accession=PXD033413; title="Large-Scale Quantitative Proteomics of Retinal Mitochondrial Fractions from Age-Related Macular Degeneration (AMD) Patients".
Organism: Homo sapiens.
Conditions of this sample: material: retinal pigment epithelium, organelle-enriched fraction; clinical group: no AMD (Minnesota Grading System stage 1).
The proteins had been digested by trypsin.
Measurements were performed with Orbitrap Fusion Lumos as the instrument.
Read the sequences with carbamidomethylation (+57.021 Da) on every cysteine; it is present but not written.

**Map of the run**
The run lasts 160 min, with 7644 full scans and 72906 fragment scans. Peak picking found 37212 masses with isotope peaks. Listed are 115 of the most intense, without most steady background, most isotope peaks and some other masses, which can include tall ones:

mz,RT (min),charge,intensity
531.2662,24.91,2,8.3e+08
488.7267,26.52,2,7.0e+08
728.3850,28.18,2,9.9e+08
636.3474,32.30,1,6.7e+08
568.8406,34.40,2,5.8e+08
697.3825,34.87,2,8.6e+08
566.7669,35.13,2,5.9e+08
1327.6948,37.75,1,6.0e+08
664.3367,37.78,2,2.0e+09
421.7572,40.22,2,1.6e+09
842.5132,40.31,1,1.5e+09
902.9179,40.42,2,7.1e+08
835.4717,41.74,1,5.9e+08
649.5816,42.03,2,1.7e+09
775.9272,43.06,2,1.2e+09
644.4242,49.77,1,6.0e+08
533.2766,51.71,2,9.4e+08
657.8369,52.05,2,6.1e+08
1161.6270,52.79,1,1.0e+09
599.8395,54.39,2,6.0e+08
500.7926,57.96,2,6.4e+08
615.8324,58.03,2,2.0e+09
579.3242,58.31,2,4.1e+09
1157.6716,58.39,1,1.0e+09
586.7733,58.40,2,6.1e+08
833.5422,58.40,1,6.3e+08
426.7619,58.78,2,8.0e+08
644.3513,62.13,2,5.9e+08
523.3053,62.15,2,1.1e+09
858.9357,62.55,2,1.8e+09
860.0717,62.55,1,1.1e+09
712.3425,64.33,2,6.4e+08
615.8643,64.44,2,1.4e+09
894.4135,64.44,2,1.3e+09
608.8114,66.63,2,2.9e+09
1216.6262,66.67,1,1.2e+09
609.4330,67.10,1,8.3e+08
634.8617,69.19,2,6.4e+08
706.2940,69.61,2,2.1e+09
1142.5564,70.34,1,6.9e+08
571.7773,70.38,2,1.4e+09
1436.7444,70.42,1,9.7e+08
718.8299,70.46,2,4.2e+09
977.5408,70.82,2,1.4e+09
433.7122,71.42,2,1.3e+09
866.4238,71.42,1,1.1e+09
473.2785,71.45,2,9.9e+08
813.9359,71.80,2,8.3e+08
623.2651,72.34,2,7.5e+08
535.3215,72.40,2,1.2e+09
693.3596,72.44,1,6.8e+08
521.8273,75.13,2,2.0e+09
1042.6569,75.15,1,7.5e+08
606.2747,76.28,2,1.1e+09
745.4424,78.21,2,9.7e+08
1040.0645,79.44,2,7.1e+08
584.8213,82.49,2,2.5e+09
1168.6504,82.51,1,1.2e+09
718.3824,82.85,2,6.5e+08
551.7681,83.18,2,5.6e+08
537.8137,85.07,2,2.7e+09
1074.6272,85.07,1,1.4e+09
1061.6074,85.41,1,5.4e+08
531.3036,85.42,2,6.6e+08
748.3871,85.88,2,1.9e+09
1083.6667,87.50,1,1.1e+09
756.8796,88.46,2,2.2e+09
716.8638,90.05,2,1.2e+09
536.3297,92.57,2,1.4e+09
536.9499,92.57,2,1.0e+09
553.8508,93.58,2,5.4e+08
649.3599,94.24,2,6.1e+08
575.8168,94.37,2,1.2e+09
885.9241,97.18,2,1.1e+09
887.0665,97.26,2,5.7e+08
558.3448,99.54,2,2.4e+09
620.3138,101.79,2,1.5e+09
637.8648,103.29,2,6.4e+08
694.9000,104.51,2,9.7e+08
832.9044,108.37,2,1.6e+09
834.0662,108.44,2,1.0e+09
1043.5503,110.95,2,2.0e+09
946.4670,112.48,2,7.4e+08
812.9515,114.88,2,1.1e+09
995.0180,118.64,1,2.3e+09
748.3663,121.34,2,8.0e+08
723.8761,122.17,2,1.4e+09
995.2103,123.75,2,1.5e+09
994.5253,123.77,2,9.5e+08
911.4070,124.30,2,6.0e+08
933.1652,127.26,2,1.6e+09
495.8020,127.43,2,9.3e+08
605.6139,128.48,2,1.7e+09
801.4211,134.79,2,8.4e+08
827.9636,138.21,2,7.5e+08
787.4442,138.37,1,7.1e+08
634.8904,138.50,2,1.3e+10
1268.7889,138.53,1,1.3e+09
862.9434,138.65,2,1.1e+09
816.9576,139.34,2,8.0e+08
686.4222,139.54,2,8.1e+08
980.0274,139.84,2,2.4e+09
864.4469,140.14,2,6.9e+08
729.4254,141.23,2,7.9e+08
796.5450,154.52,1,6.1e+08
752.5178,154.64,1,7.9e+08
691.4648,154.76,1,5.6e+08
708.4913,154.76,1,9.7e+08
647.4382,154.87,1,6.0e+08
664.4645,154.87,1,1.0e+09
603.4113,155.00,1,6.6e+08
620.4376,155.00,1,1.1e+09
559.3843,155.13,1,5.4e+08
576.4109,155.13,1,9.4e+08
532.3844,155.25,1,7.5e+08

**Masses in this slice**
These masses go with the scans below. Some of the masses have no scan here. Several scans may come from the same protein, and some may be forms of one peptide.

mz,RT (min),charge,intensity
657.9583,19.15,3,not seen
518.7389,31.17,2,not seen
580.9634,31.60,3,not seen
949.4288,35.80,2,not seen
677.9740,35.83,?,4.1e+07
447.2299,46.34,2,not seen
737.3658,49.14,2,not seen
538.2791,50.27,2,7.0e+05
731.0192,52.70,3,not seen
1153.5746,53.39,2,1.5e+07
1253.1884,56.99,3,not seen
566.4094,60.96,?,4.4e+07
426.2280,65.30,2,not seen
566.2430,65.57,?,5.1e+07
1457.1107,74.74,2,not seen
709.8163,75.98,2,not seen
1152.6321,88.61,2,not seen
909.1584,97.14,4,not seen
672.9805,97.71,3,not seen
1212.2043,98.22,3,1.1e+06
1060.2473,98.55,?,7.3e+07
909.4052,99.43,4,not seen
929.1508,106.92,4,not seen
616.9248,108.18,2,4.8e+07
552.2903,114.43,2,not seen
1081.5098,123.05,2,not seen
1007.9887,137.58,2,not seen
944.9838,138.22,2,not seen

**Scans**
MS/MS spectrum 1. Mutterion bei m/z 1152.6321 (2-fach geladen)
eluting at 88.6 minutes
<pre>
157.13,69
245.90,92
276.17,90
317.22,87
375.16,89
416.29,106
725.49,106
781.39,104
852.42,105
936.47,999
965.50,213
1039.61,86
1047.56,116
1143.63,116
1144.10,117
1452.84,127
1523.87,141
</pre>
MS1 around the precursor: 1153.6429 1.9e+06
Marked peaks:
m/z 276.17: b2
m/z 317.22: y3
m/z 416.29: y4
m/z 725.49: y7
m/z 781.39: b6
m/z 852.42: b7
m/z 936.47: b17-NH3++
m/z 965.50: b8
m/z 1143.63: prec-H2O++
m/z 1452.84: y14
m/z 1523.87: y15
Likeliest peptide: FKDKDFALDVSANQPVLVAVK, probability 0.90
Protein: Discoidin domain-containing receptor 2 (DDR2, Q16832)

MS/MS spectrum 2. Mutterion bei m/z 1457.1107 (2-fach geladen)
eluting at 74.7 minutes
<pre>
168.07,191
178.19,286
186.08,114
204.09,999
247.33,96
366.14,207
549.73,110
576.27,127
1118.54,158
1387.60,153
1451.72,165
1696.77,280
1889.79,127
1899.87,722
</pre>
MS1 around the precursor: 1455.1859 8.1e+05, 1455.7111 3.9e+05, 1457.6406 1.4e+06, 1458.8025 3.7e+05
Marked peaks:
m/z 168.07: ox HexNAc-2H2O
m/z 186.08: ox HexNAc-H2O
m/z 204.09: ox HexNAc
m/z 366.14: ox HexHexNAc
m/z 576.27: y5
m/z 1118.54: y10
m/z 1451.72: y13
m/z 1696.77: Y0
m/z 1899.87: Y1
Likeliest peptide: N(HexNAc2Hex5)MSFVNDLTVTQDGR, probability 0.90
Protein: Adipocyte plasma membrane-associated protein (APMAP, Q9HDC9)

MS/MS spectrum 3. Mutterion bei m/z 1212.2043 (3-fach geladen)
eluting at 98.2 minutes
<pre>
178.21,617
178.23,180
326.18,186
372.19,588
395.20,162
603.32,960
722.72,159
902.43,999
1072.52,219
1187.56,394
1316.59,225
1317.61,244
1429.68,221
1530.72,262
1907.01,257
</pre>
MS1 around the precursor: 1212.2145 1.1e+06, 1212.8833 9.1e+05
Marked peaks:
m/z 372.19: b3
m/z 603.32: y5
m/z 902.43: y8
m/z 1072.52: y10
m/z 1187.56: y11
m/z 1316.59: y12
m/z 1429.68: y13
m/z 1530.72: y14
Likeliest peptide: NKEPSEVDDAEDKCENMITIEN(deam)GIPSDPLDMK, probability 0.90
Protein: Collectrin (CLTRN, Q9HBJ8)

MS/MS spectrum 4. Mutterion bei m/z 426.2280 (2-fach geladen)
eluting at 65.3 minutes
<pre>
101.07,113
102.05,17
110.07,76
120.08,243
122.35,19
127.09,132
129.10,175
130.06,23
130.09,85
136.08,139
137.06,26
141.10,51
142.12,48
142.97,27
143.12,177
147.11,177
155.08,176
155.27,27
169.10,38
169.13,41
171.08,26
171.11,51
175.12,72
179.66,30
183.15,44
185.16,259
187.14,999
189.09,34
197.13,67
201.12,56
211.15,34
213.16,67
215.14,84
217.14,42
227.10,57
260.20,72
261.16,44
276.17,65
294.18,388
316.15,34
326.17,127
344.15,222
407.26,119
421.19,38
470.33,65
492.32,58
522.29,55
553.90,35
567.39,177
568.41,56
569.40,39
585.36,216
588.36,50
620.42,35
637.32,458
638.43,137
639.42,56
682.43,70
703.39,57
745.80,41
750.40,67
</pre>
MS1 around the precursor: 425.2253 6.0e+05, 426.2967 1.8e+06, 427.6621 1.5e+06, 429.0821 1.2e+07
Marked peaks:
m/z 120.08: immonium F
m/z 129.10: y1-H2O
m/z 130.09: y1-NH3
m/z 147.11: y1
m/z 187.14: a2
m/z 197.13: b2-H2O
m/z 215.14: b2
m/z 276.17: y2-H2O
m/z 294.18: y2
m/z 344.15: internal IDD
m/z 407.26: y3
m/z 522.29: y4
m/z 637.32: y5
m/z 750.40: y6
Likeliest peptide: TIDDIFK, probability 0.99
Protein: Inactive phospholipase C-like protein 1 (PLCL1, Q15111)

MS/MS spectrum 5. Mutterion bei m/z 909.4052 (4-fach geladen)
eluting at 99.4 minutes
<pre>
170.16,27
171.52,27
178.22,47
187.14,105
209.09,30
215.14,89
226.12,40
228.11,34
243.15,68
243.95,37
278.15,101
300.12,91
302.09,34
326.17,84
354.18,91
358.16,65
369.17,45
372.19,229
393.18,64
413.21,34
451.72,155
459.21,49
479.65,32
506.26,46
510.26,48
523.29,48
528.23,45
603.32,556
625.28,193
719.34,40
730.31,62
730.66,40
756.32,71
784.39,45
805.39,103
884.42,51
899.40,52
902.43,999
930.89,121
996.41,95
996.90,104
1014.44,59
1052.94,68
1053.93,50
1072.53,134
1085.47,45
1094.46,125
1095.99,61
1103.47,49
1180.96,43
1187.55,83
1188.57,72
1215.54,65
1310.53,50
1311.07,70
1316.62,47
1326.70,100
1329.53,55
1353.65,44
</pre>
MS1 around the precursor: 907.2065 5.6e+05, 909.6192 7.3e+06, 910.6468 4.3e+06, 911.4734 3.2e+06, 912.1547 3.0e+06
Same neutral mass as scan 3, at another charge. The peaks in common include that scan's b3, y5, y8, y10, y11 and y12.
Marked peaks:
m/z 187.14: internal IT-CO
m/z 215.14: internal IT
m/z 226.12: b2-NH3
m/z 243.15: b2
m/z 278.15: y2
m/z 300.12: internal PSD
m/z 326.17: internal DPL
m/z 354.18: b3-H2O
m/z 372.19: b3
m/z 393.18: y3
m/z 413.21: internal PSEV
m/z 451.72: y8++
m/z 459.21: internal TIEN(deam)
m/z 506.26: y4
m/z 510.26: internal PSDPL
m/z 603.32: y5
m/z 625.28: internal PSDPLD
m/z 784.39: b7
m/z 884.42: y8-H2O
m/z 899.40: b8
m/z 902.43: y8
m/z 930.89: b16++
m/z 996.41: b17++
m/z 1014.44: b9
m/z 1052.94: b18++
m/z 1072.53: y10
m/z 1085.47: b10
m/z 1094.46: b19-H2O++
m/z 1103.47: b19++
m/z 1187.55: y11
m/z 1215.54: b21-H2O++
m/z 1310.53: b23++
m/z 1311.07: y23++
m/z 1316.62: y12
m/z 1329.53: b12
Likeliest peptide: NKEPSEVDDAEDKCENMITIEN(deam)GIPSDPLDMK, probability 0.98
Protein: Collectrin (CLTRN, Q9HBJ8)

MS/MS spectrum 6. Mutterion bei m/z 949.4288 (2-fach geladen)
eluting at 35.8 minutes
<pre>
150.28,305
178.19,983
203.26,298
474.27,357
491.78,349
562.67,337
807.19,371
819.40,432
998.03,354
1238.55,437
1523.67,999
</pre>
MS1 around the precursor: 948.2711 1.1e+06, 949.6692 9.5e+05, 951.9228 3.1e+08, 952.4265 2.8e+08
Marked peaks:
m/z 819.40: y7
m/z 1238.55: y11
m/z 1523.67: y14
Likeliest peptide: KMDPSTCASTGSVQWSR, probability 0.60
Protein: Disintegrin and metalloproteinase domain-containing protein 10 (ADAM10, O14672), if the peptide is right

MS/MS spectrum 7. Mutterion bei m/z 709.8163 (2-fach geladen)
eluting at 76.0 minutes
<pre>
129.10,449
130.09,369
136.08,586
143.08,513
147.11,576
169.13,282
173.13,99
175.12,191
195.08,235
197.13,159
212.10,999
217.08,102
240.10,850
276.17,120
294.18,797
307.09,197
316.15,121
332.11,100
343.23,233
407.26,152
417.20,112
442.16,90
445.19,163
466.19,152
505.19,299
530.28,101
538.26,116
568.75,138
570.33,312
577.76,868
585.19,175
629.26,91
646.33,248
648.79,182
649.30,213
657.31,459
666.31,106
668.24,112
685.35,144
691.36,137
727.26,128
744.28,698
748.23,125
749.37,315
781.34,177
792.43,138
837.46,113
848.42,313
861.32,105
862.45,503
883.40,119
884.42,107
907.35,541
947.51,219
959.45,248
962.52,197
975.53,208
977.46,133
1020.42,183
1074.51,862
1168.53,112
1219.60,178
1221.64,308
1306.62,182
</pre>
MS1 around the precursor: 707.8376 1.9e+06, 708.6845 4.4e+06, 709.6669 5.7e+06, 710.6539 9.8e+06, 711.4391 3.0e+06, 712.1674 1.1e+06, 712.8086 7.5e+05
Marked peaks: none
Likeliest peptide: no peptide assigned
Part of the spectrum fits: ISDEILSDTIGEK (2+), giving y1 147.11, b3 316.15, b4 445.19, y7 749.37, y8 862.45, y11 1219.60

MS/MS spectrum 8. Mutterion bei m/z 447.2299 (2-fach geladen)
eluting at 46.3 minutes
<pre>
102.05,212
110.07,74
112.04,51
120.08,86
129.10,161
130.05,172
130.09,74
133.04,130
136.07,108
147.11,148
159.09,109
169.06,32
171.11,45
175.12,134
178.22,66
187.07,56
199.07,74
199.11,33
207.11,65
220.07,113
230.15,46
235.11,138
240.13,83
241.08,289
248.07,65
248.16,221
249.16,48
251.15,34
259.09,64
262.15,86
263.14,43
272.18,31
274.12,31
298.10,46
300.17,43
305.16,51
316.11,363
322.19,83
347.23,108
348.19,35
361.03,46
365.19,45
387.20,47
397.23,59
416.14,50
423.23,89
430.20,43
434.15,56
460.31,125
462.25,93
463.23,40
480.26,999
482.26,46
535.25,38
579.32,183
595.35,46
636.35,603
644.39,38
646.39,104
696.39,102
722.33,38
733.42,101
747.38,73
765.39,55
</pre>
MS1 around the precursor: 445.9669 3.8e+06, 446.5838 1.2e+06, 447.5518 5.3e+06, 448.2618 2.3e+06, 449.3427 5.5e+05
Marked peaks:
m/z 129.10: y1-H2O
m/z 130.09: y1-NH3
m/z 133.04: a1
m/z 147.11: y1
m/z 159.09: immonium W
m/z 220.07: a2
m/z 230.15: y2-H2O
m/z 248.07: b2
m/z 248.16: y2
m/z 347.23: y3
m/z 387.20: internal SWL
m/z 416.14: b3-H2O
m/z 434.15: b3
m/z 460.31: y4
m/z 646.39: y5
m/z 733.42: y6
Likeliest peptide: CSWLVTK, probability 0.99
Protein: Tumor necrosis factor receptor superfamily member 14 (TNFRSF14, Q92956)

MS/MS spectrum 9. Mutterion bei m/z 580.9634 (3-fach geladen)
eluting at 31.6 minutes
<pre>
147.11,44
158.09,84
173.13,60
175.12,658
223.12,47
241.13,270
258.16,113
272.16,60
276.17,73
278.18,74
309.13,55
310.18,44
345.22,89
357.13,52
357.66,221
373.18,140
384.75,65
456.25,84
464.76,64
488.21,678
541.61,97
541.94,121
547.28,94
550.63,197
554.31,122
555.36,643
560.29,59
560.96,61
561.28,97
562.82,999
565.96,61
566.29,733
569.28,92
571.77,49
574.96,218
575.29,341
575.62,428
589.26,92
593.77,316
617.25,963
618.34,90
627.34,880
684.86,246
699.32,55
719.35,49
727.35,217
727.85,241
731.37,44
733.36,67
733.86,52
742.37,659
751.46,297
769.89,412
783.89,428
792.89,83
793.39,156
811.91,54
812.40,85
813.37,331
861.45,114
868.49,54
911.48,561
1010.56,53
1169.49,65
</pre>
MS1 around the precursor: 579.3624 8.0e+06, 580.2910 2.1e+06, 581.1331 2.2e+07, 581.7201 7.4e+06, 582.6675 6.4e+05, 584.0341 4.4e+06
Marked peaks:
m/z 158.09: y1-NH3
m/z 175.12: y1
m/z 241.13: b2-NH3
m/z 258.16: b2
m/z 278.18: y5++
m/z 309.13: b5++
m/z 345.22: y3
m/z 357.66: b6++
m/z 373.18: b3
m/z 384.75: y7++
m/z 456.25: y8-NH3++
m/z 464.76: y8++
m/z 488.21: b4
m/z 547.28: y14+++
m/z 554.31: y10-NH3++
m/z 555.36: y5
m/z 562.82: y10++
m/z 574.96: prec-H2O+++
m/z 575.29: prec-NH3+++
m/z 575.62: prec-NH3+++ isotope
m/z 589.26: a5
m/z 593.77: b10++
m/z 617.25: b5
m/z 627.34: y11++
m/z 684.86: y12++
m/z 727.35: b13++
m/z 727.85: b13++ isotope
m/z 733.36: y13-H2O++
m/z 733.86: y13-NH3++
m/z 742.37: y13++
m/z 751.46: y7-NH3
m/z 783.89: b14++
m/z 811.91: y14-NH3++
m/z 812.40: y14-NH3++ isotope
m/z 813.37: b7
m/z 911.48: y8-NH3
m/z 1010.56: y9-NH3
Likeliest peptide: TRDDEPVCGRPLGIR, probability 0.99
Protein: Adipocyte plasma membrane-associated protein (APMAP, Q9HDC9)

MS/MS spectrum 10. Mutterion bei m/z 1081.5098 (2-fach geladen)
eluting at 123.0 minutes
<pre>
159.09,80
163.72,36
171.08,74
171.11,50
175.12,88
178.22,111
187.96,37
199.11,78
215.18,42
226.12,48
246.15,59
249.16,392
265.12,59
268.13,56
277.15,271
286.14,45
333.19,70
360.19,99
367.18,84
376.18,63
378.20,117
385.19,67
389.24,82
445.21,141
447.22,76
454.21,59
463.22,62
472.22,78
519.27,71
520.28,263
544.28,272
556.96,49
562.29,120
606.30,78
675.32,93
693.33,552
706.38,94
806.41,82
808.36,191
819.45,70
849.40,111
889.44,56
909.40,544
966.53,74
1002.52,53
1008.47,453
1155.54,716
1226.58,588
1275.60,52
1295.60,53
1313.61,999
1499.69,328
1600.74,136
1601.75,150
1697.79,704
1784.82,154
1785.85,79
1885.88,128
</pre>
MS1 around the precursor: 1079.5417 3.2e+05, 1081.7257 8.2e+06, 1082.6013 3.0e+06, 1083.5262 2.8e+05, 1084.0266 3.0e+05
Marked peaks:
m/z 159.09: immonium W
m/z 171.11: internal PT-CO
m/z 175.12: y1
m/z 199.11: internal PT
m/z 246.15: y2
m/z 249.16: a2
m/z 265.12: internal YT
m/z 268.13: internal TSP-H2O
m/z 277.15: b2
m/z 286.14: internal TSP
m/z 333.19: y3
m/z 360.19: b3-H2O
m/z 367.18: internal PTW-H2O
m/z 378.20: b3
m/z 385.19: internal PTW
m/z 447.22: b4-H2O
m/z 463.22: internal FVTD
m/z 472.22: internal SPTW
m/z 519.27: y4
m/z 544.28: b5-H2O
m/z 562.29: b5
m/z 606.30: y5
m/z 675.32: y6-H2O
m/z 693.33: y6
m/z 808.36: y7
m/z 909.40: y8
m/z 1008.47: y9
m/z 1155.54: y10
m/z 1226.58: y11
m/z 1295.60: y12-H2O
m/z 1313.61: y12
m/z 1499.69: y13
m/z 1600.74: y14
m/z 1601.75: y14 isotope
m/z 1697.79: y15
m/z 1784.82: y16
m/z 1885.88: y17
Likeliest peptide: IYTSPTWSAFVTDSSWSAR, probability 0.99
Protein: Galectin-3-binding protein (LGALS3BP, Q08380)

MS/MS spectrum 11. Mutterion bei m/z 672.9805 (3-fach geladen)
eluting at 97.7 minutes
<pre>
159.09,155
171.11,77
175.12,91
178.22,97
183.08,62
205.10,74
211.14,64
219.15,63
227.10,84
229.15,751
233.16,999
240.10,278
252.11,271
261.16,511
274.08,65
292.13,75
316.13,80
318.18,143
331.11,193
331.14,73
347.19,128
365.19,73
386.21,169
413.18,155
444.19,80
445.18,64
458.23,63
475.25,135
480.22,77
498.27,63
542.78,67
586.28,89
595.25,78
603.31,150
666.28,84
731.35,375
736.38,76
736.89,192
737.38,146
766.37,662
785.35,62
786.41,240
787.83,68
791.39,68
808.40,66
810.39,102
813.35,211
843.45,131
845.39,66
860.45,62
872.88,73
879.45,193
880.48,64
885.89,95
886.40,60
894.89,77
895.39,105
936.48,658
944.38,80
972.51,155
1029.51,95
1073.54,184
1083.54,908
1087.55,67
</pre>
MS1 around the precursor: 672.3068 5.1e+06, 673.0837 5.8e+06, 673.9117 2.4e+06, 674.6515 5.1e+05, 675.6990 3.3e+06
Marked peaks:
m/z 211.14: y2-H2O
m/z 229.15: y2
m/z 252.11: b3
m/z 365.19: b4
m/z 480.22: b5
m/z 595.25: b6
m/z 666.28: b7
m/z 787.83: b14++
m/z 813.35: b8
m/z 843.45: y7
m/z 885.89: b16-H2O++
m/z 894.89: b16++
m/z 895.39: b16++ isotope
m/z 944.38: b9
m/z 972.51: y8
m/z 1073.54: y9
Likeliest peptide: GGHIN(deam)DAFMTEDERLTPL, probability 0.98
Protein: Collectrin (CLTRN, Q9HBJ8)

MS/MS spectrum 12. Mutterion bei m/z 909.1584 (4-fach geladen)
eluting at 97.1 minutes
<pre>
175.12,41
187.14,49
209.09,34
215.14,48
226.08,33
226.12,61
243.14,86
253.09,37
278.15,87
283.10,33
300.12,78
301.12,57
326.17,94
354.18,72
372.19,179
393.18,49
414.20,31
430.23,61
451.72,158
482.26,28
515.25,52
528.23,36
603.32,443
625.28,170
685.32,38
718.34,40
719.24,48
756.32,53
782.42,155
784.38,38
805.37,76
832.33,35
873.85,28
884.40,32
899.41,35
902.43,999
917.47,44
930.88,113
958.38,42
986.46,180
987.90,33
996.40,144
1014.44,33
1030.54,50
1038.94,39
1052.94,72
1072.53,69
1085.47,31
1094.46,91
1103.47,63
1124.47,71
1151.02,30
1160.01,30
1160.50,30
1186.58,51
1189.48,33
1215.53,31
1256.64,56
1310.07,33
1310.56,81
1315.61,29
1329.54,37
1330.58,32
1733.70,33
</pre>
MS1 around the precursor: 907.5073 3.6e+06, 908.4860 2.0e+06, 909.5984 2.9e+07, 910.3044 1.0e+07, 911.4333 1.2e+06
Compared with scan 3, this peptide measures about 0.99 Da lighter. Shared peaks include scan 3's b3, y5, y8 and y10. Moved by the same mass: scan 3's y11 to 1186.58.
Marked peaks:
m/z 187.14: internal IT-CO
m/z 215.14: internal IT
m/z 226.12: b2-NH3
m/z 243.14: b2
m/z 278.15: y2
m/z 283.10: internal ENG-H2O
m/z 300.12: internal PSD
m/z 301.12: internal ENG
m/z 326.17: internal DPL
m/z 354.18: b3-H2O
m/z 372.19: b3
m/z 393.18: y3
m/z 414.20: internal IENG
m/z 451.72: y8++
m/z 528.23: internal PSEVD
m/z 603.32: y5
m/z 625.28: internal PSDPLD
m/z 685.32: b6
m/z 718.34: y6
m/z 784.38: b7
m/z 805.37: y7
m/z 873.85: b15++
m/z 899.41: b8
m/z 902.43: y8
m/z 930.88: b16++
m/z 996.40: b17++
m/z 1014.44: b9
m/z 1052.94: b18++
m/z 1072.53: y10
m/z 1085.47: b10
m/z 1094.46: b19-H2O++
m/z 1103.47: b19++
m/z 1160.01: b20++
m/z 1186.58: y11
m/z 1215.53: b21-H2O++
m/z 1310.07: b23++
m/z 1310.56: b23++ isotope
m/z 1329.54: b12
Likeliest peptide: NKEPSEVDDAEDKCENMITIENGIPSDPLDMK, probability 0.99
Protein: Collectrin (CLTRN, Q9HBJ8)

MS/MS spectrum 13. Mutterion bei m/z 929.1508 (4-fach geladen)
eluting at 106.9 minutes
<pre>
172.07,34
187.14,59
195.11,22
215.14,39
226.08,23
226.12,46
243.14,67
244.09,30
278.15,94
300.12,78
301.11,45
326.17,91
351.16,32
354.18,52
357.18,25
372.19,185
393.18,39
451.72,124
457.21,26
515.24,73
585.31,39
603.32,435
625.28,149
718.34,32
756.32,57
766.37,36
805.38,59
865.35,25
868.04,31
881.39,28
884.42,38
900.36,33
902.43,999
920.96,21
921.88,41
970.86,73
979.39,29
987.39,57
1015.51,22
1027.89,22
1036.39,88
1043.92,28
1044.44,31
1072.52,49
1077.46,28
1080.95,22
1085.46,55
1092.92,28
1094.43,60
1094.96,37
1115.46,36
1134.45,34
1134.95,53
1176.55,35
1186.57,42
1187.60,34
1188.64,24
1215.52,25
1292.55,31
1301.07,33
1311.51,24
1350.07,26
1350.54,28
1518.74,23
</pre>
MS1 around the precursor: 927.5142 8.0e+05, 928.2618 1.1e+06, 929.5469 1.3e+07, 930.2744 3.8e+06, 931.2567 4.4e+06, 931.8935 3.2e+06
Relative to scan 12, the neutral mass is about 79.97 Da heavier. The peaks in common include that scan's y3, y5, y6, y7, y8, y8++, y10 and y11. Moved by the same mass, divided by the ion's charge: that scan's b8 to 979.39, b16++ to 970.86, b17++ to 1036.39, b18++ to 1092.92.
Marked peaks:
m/z 172.07: internal NG
m/z 187.14: internal IT-CO
m/z 215.14: internal IT
m/z 226.08: internal EN-H2O
m/z 226.12: b2-NH3
m/z 243.14: b2
m/z 244.09: internal EN
m/z 278.15: y2
m/z 300.12: internal PSD
m/z 301.11: internal ENG
m/z 326.17: internal DPL
m/z 351.16: y6-NH3++
m/z 354.18: b3-H2O
m/z 357.18: internal IEN
m/z 372.19: b3
m/z 393.18: y3
m/z 451.72: y8++
m/z 457.21: internal PLDM
m/z 585.31: y5-H2O
m/z 603.32: y5
m/z 625.28: internal PSDPLD
m/z 718.34: y6
m/z 766.37: b7-H3PO4
m/z 805.38: y7
m/z 881.39: b8-H3PO4
m/z 884.42: y8-H2O
m/z 900.36: b23+++
m/z 902.43: y8
m/z 921.88: b16-H3PO4++
m/z 970.86: b16++
m/z 979.39: b8
m/z 987.39: b17-H3PO4++
m/z 1015.51: y9
m/z 1027.89: b17-NH3++
m/z 1036.39: b17++
m/z 1072.52: y10
m/z 1092.92: b18++
m/z 1134.45: b19-H2O++
m/z 1134.95: b19-NH3++
m/z 1186.57: y11
m/z 1215.52: b21-H3PO4++
m/z 1301.07: b23-H3PO4++
Likeliest peptide: NKEPS(ph)EVDDAEDKCENMITIENGIPSDPLDMK, probability 0.95
Protein: Collectrin (CLTRN, Q9HBJ8)

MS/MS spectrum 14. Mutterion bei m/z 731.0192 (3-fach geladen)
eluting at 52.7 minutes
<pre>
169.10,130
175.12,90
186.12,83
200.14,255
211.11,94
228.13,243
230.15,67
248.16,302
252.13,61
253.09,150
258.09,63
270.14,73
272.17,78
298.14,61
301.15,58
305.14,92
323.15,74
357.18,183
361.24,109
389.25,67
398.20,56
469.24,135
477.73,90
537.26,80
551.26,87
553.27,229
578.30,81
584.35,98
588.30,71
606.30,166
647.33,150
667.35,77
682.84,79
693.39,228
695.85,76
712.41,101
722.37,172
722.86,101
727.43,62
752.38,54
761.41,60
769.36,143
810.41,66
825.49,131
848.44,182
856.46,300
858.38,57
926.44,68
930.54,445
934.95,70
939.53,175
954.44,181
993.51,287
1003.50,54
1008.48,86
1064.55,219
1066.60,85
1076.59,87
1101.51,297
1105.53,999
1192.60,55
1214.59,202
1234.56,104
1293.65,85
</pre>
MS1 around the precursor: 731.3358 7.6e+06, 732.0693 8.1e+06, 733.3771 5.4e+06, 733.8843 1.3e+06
Marked peaks:
m/z 175.12: y1
m/z 272.17: y2
m/z 305.14: b3-H2O
m/z 323.15: b3
m/z 584.35: y6
m/z 667.35: y12++
m/z 695.85: y13++
m/z 712.41: y7
m/z 752.38: y14++
m/z 825.49: y8
m/z 858.38: b8
m/z 926.44: y17-NH3++
m/z 934.95: y17++
m/z 939.53: y9
m/z 1003.50: y18++
m/z 1076.59: y10
Likeliest peptide: GQHSYDLGPCHNLQAALGPR, probability 0.99
Protein: Probable palmitoyltransferase ZDHHC24 (ZDHHC24, Q6UX98)

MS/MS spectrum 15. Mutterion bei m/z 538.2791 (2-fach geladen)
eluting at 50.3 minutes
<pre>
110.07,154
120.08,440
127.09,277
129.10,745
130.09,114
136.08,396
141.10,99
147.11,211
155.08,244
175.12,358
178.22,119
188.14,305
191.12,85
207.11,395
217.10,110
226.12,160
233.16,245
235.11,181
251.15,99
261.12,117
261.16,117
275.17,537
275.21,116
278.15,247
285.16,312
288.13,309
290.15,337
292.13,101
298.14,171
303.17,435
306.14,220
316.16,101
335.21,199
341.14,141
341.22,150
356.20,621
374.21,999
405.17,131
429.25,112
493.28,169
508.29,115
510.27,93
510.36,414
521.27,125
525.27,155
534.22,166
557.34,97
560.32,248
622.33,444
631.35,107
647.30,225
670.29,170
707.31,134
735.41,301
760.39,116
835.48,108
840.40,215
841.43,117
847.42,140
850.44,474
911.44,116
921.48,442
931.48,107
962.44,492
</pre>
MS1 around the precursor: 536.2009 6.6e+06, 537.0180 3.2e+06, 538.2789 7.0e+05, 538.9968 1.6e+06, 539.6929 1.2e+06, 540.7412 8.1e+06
Marked peaks:
m/z 127.09: a2
m/z 136.08: immonium Y
m/z 155.08: b2
m/z 175.12: y1
m/z 226.12: b3
m/z 341.14: b4
m/z 508.29: y4
m/z 622.33: y5
m/z 735.41: y6
m/z 850.44: y7
m/z 921.48: y8
Likeliest peptide: GPADINGYIR, probability 0.99
Protein: Inactive phospholipase C-like protein 1 (PLCL1, Q15111)

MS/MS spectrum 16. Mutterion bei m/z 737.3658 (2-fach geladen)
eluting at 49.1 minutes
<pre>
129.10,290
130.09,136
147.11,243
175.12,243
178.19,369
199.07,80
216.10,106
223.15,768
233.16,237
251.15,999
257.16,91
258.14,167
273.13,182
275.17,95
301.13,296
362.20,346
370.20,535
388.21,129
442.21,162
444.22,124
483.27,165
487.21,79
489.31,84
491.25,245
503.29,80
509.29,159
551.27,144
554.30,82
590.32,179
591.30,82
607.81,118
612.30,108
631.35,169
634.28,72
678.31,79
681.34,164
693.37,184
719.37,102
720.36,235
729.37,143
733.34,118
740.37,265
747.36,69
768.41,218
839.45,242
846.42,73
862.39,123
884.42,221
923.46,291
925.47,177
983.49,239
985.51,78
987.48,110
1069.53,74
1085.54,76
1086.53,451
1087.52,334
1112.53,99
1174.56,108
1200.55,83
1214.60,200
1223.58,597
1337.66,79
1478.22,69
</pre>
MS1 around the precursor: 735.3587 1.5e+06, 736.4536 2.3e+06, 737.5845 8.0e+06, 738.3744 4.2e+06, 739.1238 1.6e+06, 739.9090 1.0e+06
Marked peaks:
m/z 129.10: y1-H2O
m/z 130.09: y1-NH3
m/z 147.11: y1
m/z 216.10: internal SQ
m/z 223.15: a2
m/z 251.15: b2
m/z 257.16: y2-H2O
m/z 258.14: y2-NH3
m/z 273.13: internal HY-CO
m/z 275.17: y2
m/z 301.13: internal HY
m/z 362.20: y3
m/z 370.20: b3-H2O
m/z 388.21: b3
m/z 487.21: internal HYW
m/z 491.25: y4
m/z 551.27: b4
m/z 590.32: y5
m/z 612.30: y9++
m/z 634.28: internal HYWF
m/z 719.37: y6-H2O
m/z 720.36: y6-NH3
m/z 884.42: b6
m/z 923.46: y7
m/z 983.49: b7
m/z 1086.53: y8
m/z 1112.53: b8
m/z 1223.58: y9
Likeliest peptide: HLHYWFVESQK, probability 0.99
Protein: Lysosomal protective protein (CTSA, P10619)

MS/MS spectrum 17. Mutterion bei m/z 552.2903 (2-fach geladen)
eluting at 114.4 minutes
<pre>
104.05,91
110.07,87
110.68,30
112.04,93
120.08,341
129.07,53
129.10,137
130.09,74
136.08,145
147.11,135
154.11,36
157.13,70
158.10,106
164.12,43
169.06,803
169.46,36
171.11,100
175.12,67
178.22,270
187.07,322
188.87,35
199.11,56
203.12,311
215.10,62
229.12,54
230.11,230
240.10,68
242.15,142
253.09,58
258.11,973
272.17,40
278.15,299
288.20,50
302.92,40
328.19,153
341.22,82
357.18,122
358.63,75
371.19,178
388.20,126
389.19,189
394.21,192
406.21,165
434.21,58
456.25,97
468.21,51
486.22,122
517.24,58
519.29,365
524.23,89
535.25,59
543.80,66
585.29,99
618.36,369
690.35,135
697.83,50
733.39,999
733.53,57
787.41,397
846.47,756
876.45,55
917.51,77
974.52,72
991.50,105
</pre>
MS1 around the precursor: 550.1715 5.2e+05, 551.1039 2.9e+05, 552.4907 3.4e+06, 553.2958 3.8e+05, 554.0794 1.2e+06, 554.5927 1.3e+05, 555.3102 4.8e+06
Marked peaks:
m/z 104.05: immonium M
m/z 129.07: internal GA
m/z 129.10: y1-H2O
m/z 130.09: y1-NH3
m/z 147.11: y1
m/z 169.06: b2-H2O
m/z 187.07: b2
m/z 215.10: internal DV
m/z 229.12: internal LD
m/z 230.11: a3
m/z 240.10: b3-H2O
m/z 242.15: internal LQ
m/z 258.11: b3
m/z 278.15: y2
m/z 328.19: internal LDV
m/z 341.22: internal VLQ
m/z 357.18: internal GALD
m/z 371.19: b4
m/z 388.20: y3-H2O
m/z 389.19: y3-NH3
m/z 406.21: y3
m/z 456.25: internal DVLQ
m/z 468.21: b5-H2O
m/z 486.22: b5
m/z 519.29: y4
m/z 585.29: b6
m/z 618.36: y5
m/z 733.39: y6
m/z 846.47: y7
m/z 917.51: y8
m/z 974.52: y9
Likeliest peptide: (ac)-SGALDVLQMK, probability 0.99
Protein: Small ribosomal subunit protein uS2 (RPSA, P08865) (or a close relative)

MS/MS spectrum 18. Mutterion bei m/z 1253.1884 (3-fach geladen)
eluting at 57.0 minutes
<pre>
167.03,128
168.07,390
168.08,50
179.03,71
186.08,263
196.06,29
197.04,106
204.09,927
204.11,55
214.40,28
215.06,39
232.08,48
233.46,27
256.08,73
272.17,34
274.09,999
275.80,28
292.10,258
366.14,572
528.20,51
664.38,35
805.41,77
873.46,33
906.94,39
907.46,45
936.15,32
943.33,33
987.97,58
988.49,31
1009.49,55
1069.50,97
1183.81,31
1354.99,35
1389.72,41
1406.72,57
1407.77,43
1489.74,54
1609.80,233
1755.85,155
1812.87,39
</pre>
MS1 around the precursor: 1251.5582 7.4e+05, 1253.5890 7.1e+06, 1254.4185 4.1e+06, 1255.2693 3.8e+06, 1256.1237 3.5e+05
Marked peaks:
m/z 168.07: ox HexNAc-2H2O
m/z 186.08: ox HexNAc-H2O
m/z 204.09: ox HexNAc
m/z 272.17: y2
m/z 274.09: ox NeuAc-H2O
m/z 292.10: ox NeuAc
m/z 366.14: ox HexHexNAc
m/z 528.20: ox Hex2HexNAc
m/z 664.38: y5
m/z 805.41: Y1++
m/z 906.94: Y2++
m/z 987.97: Y3++
m/z 1009.49: y8
m/z 1406.72: Y0
m/z 1609.80: Y1
m/z 1755.85: Y1+Fuc
m/z 1812.87: Y2
Likeliest peptide: GLN(HexNAc4Hex5Fuc1NeuAc2)LTEDTYKPR, probability 0.90
Protein: Galectin-3-binding protein (LGALS3BP, Q08380)

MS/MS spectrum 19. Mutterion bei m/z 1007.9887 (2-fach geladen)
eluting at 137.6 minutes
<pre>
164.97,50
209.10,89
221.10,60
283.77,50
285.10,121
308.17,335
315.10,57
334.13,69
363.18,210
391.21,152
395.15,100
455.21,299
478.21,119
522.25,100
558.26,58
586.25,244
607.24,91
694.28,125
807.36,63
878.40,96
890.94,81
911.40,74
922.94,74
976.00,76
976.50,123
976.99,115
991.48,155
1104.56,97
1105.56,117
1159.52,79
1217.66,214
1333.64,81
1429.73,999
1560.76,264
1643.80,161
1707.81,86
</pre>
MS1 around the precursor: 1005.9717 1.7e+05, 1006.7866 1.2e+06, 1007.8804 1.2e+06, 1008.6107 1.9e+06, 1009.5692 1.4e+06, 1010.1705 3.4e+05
Marked peaks:
m/z 209.10: internal AH
m/z 285.10: internal HM(ox)
m/z 308.17: b3
m/z 363.18: y3
m/z 391.21: b4-CH4SO
m/z 455.21: b4
m/z 478.21: y4
m/z 522.25: b5-CH4SO
m/z 586.25: b5
m/z 694.28: y6
m/z 807.36: y7
m/z 878.40: y8
m/z 890.94: y16-CH4SO++
m/z 911.40: b8
m/z 922.94: y16++
m/z 991.48: y9
m/z 1104.56: y10
m/z 1105.56: y10 isotope
m/z 1217.66: y11
m/z 1429.73: y13
m/z 1560.76: y14
m/z 1643.80: y15-CH4SO
m/z 1707.81: y15
Likeliest peptide: VAHM(ox)MPDILLALTDDMGR, probability 0.98
Protein: Lecithin retinol acyltransferase (LRAT, O95237)

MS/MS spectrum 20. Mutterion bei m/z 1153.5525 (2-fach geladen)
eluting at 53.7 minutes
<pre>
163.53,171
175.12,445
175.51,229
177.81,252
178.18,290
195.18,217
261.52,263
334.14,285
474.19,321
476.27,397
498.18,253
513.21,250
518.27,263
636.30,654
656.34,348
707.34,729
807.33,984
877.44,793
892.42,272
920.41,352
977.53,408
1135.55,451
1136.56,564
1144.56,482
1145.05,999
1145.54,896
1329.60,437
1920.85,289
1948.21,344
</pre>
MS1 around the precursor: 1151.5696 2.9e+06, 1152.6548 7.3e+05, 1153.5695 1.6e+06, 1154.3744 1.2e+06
Marked peaks: none
Likeliest peptide: no confident match

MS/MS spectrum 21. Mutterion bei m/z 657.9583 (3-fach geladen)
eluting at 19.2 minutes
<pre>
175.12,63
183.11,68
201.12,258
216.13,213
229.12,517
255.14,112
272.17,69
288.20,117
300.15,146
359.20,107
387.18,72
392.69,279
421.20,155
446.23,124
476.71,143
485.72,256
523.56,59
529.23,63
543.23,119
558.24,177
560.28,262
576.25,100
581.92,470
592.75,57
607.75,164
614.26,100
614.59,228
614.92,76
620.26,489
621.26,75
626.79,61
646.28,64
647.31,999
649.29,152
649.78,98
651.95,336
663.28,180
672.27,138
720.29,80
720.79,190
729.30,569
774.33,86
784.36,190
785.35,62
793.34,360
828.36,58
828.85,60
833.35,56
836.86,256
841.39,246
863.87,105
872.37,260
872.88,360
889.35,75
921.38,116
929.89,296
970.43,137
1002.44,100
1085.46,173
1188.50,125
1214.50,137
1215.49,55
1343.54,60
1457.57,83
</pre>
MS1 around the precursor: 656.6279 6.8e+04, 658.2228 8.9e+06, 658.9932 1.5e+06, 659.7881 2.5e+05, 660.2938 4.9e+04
Marked peaks:
m/z 175.12: y1
m/z 201.12: a2
m/z 216.13: internal SK
m/z 229.12: b2
m/z 255.14: y2-NH3
m/z 272.17: y2
m/z 300.15: b3
m/z 359.20: y3
m/z 387.18: b4
m/z 392.69: y7++
m/z 421.20: y8++
m/z 446.23: y4
m/z 476.71: y9-H2O++
m/z 485.72: y9++
m/z 543.23: y10++
m/z 558.24: y15+++
m/z 560.28: y5
m/z 581.92: y16+++
m/z 607.75: y11++
m/z 620.26: y17+++
m/z 647.31: y6
m/z 651.95: prec-H2O+++
m/z 663.28: b12++
m/z 672.27: y12++
m/z 720.29: y13-H2O++
m/z 720.79: y13-NH3++
m/z 729.30: y13++
m/z 784.36: y7
m/z 793.34: y14++
m/z 836.86: y15++
m/z 841.39: y8
m/z 863.87: y16-NH3++
m/z 872.37: y16++
m/z 872.88: y16++ isotope
m/z 921.38: y17-NH3++
m/z 929.89: y17++
m/z 970.43: y9
m/z 1002.44: b9
m/z 1085.46: y10
m/z 1188.50: b11
m/z 1214.50: y11
m/z 1343.54: y12
m/z 1457.57: y13
Likeliest peptide: IDASKNEEDEGHSNSSPR, probability 0.99
Protein: Heterogeneous nuclear ribonucleoprotein D0 (HNRNPD, Q14103)

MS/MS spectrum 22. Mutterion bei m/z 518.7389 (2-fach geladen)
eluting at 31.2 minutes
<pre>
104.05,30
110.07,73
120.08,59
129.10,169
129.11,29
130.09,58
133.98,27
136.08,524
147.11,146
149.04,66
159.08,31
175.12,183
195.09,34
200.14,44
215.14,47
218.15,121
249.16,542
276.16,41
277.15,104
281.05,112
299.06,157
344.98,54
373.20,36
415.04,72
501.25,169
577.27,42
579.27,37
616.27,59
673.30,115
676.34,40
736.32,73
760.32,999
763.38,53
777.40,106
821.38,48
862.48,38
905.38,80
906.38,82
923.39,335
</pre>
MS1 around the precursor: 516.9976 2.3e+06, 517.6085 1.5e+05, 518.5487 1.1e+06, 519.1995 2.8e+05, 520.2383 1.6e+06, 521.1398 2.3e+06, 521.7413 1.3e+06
Marked peaks:
m/z 136.08: immonium Y
m/z 175.12: y1
m/z 249.16: a2
m/z 277.15: b2
m/z 501.25: y3
m/z 616.27: y4
m/z 673.30: y5
m/z 760.32: y6
m/z 905.38: y7-H2O
m/z 906.38: y7-H2O isotope
m/z 923.39: y7
Likeliest peptide: IYSGDYYR, probability 0.50; else LYSGDYYR, probability 0.50
These differ only by I and L, which have the same mass.
Protein: Discoidin domain-containing receptor 2 (DDR2, Q16832) (or a close relative)

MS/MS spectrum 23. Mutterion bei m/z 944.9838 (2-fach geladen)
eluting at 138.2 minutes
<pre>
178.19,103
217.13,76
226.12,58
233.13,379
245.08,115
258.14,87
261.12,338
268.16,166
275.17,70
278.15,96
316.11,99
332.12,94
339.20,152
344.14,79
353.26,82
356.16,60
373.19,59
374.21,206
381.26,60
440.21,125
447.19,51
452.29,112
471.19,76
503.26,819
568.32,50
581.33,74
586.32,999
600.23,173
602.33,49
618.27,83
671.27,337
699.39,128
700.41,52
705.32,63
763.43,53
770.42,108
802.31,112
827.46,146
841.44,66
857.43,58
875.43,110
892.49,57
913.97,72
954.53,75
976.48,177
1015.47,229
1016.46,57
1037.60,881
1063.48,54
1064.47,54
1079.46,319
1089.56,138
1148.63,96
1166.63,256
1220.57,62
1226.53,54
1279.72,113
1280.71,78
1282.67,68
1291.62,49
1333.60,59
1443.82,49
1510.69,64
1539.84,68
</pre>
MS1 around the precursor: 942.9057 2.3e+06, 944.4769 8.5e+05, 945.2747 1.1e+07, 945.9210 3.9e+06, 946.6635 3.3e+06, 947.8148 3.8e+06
Marked peaks:
m/z 258.14: y2-NH3
m/z 268.16: internal PLG
m/z 275.17: y2
m/z 332.12: b3-H2O
m/z 339.20: internal PLGA
m/z 374.21: internal PYL
m/z 440.21: internal PDVQ
m/z 447.19: b4
m/z 452.29: internal PLGAI
m/z 586.32: y5
m/z 705.32: b6-H2O
m/z 770.42: y14++
m/z 827.46: y8
m/z 1037.60: y10
m/z 1148.63: y11-H2O
m/z 1166.63: y11
m/z 1279.72: y12
m/z 1539.84: y14
Likeliest peptide: DSFPYLEPLGAIPDVQK, probability 0.99
Protein: Inactive phospholipase C-like protein 1 (PLCL1, Q15111)

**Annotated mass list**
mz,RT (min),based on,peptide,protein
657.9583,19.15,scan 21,IDASKNEEDEGHSNSSPR,HNRNPD
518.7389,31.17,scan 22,IYSGDYYR (I or L uncertain),DDR2 (or a close relative)
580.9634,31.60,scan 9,TRDDEPVCGRPLGIR,APMAP
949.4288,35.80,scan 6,KMDPSTCASTGSVQWSR (uncertain),"ADAM10, if the peptide is right"
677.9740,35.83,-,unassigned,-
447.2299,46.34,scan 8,CSWLVTK,TNFRSF14
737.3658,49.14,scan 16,HLHYWFVESQK,CTSA
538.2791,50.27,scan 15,GPADINGYIR,PLCL1
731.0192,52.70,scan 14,GQHSYDLGPCHNLQAALGPR,ZDHHC24
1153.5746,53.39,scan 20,unassigned,-
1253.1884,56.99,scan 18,GLN(HexNAc4Hex5Fuc1NeuAc2)LTEDTYKPR,LGALS3BP
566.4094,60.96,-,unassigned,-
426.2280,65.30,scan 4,TIDDIFK,PLCL1
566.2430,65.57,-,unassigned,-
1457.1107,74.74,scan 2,N(HexNAc2Hex5)MSFVNDLTVTQDGR,APMAP
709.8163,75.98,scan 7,unassigned,-
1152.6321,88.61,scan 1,FKDKDFALDVSANQPVLVAVK,DDR2
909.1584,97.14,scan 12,NKEPSEVDDAEDKCENMITIENGIPSDPLDMK,CLTRN
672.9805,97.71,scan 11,GGHIN(deam)DAFMTEDERLTPL,CLTRN
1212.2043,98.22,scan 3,NKEPSEVDDAEDKCENMITIEN(deam)GIPSDPLDMK,CLTRN
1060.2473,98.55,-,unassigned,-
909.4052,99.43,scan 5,NKEPSEVDDAEDKCENMITIEN(deam)GIPSDPLDMK,CLTRN
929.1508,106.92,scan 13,NKEPS(ph)EVDDAEDKCENMITIENGIPSDPLDMK,CLTRN
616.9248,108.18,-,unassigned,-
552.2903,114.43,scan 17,(ac)-SGALDVLQMK,RPSA (or a close relative)
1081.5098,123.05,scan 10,IYTSPTWSAFVTDSSWSAR,LGALS3BP
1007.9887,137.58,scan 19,VAHM(ox)MPDILLALTDDMGR,LRAT
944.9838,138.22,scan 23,DSFPYLEPLGAIPDVQK,PLCL1

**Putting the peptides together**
- Scans 1 and 22: 2 peptides of Discoidin domain-containing receptor 2 (DDR2, Q16832). These scans cover residues 588-608 and 735-742 of its 855 residues. 1 of the peptides could also come from a close relative.
- Scans 2 and 9: 2 peptides of Adipocyte plasma membrane-associated protein (APMAP, Q9HDC9). These scans cover residues 142-156 and 196-210 of its 416 residues.
- Scans 3, 5, 11, 12 and 13: 2 peptides of Collectrin (CLTRN, Q9HBJ8). These scans cover residues 173-222 of its 222 residues.
- Scans 4, 15 and 23: 3 peptides of Inactive phospholipase C-like protein 1 (PLCL1, Q15111). These scans cover residues 424-433, 882-888 and 949-965 of its 1095 residues.
- Scans 10 and 18: 2 peptides of Galectin-3-binding protein (LGALS3BP, Q08380). These scans cover residues 396-426 of its 585 residues.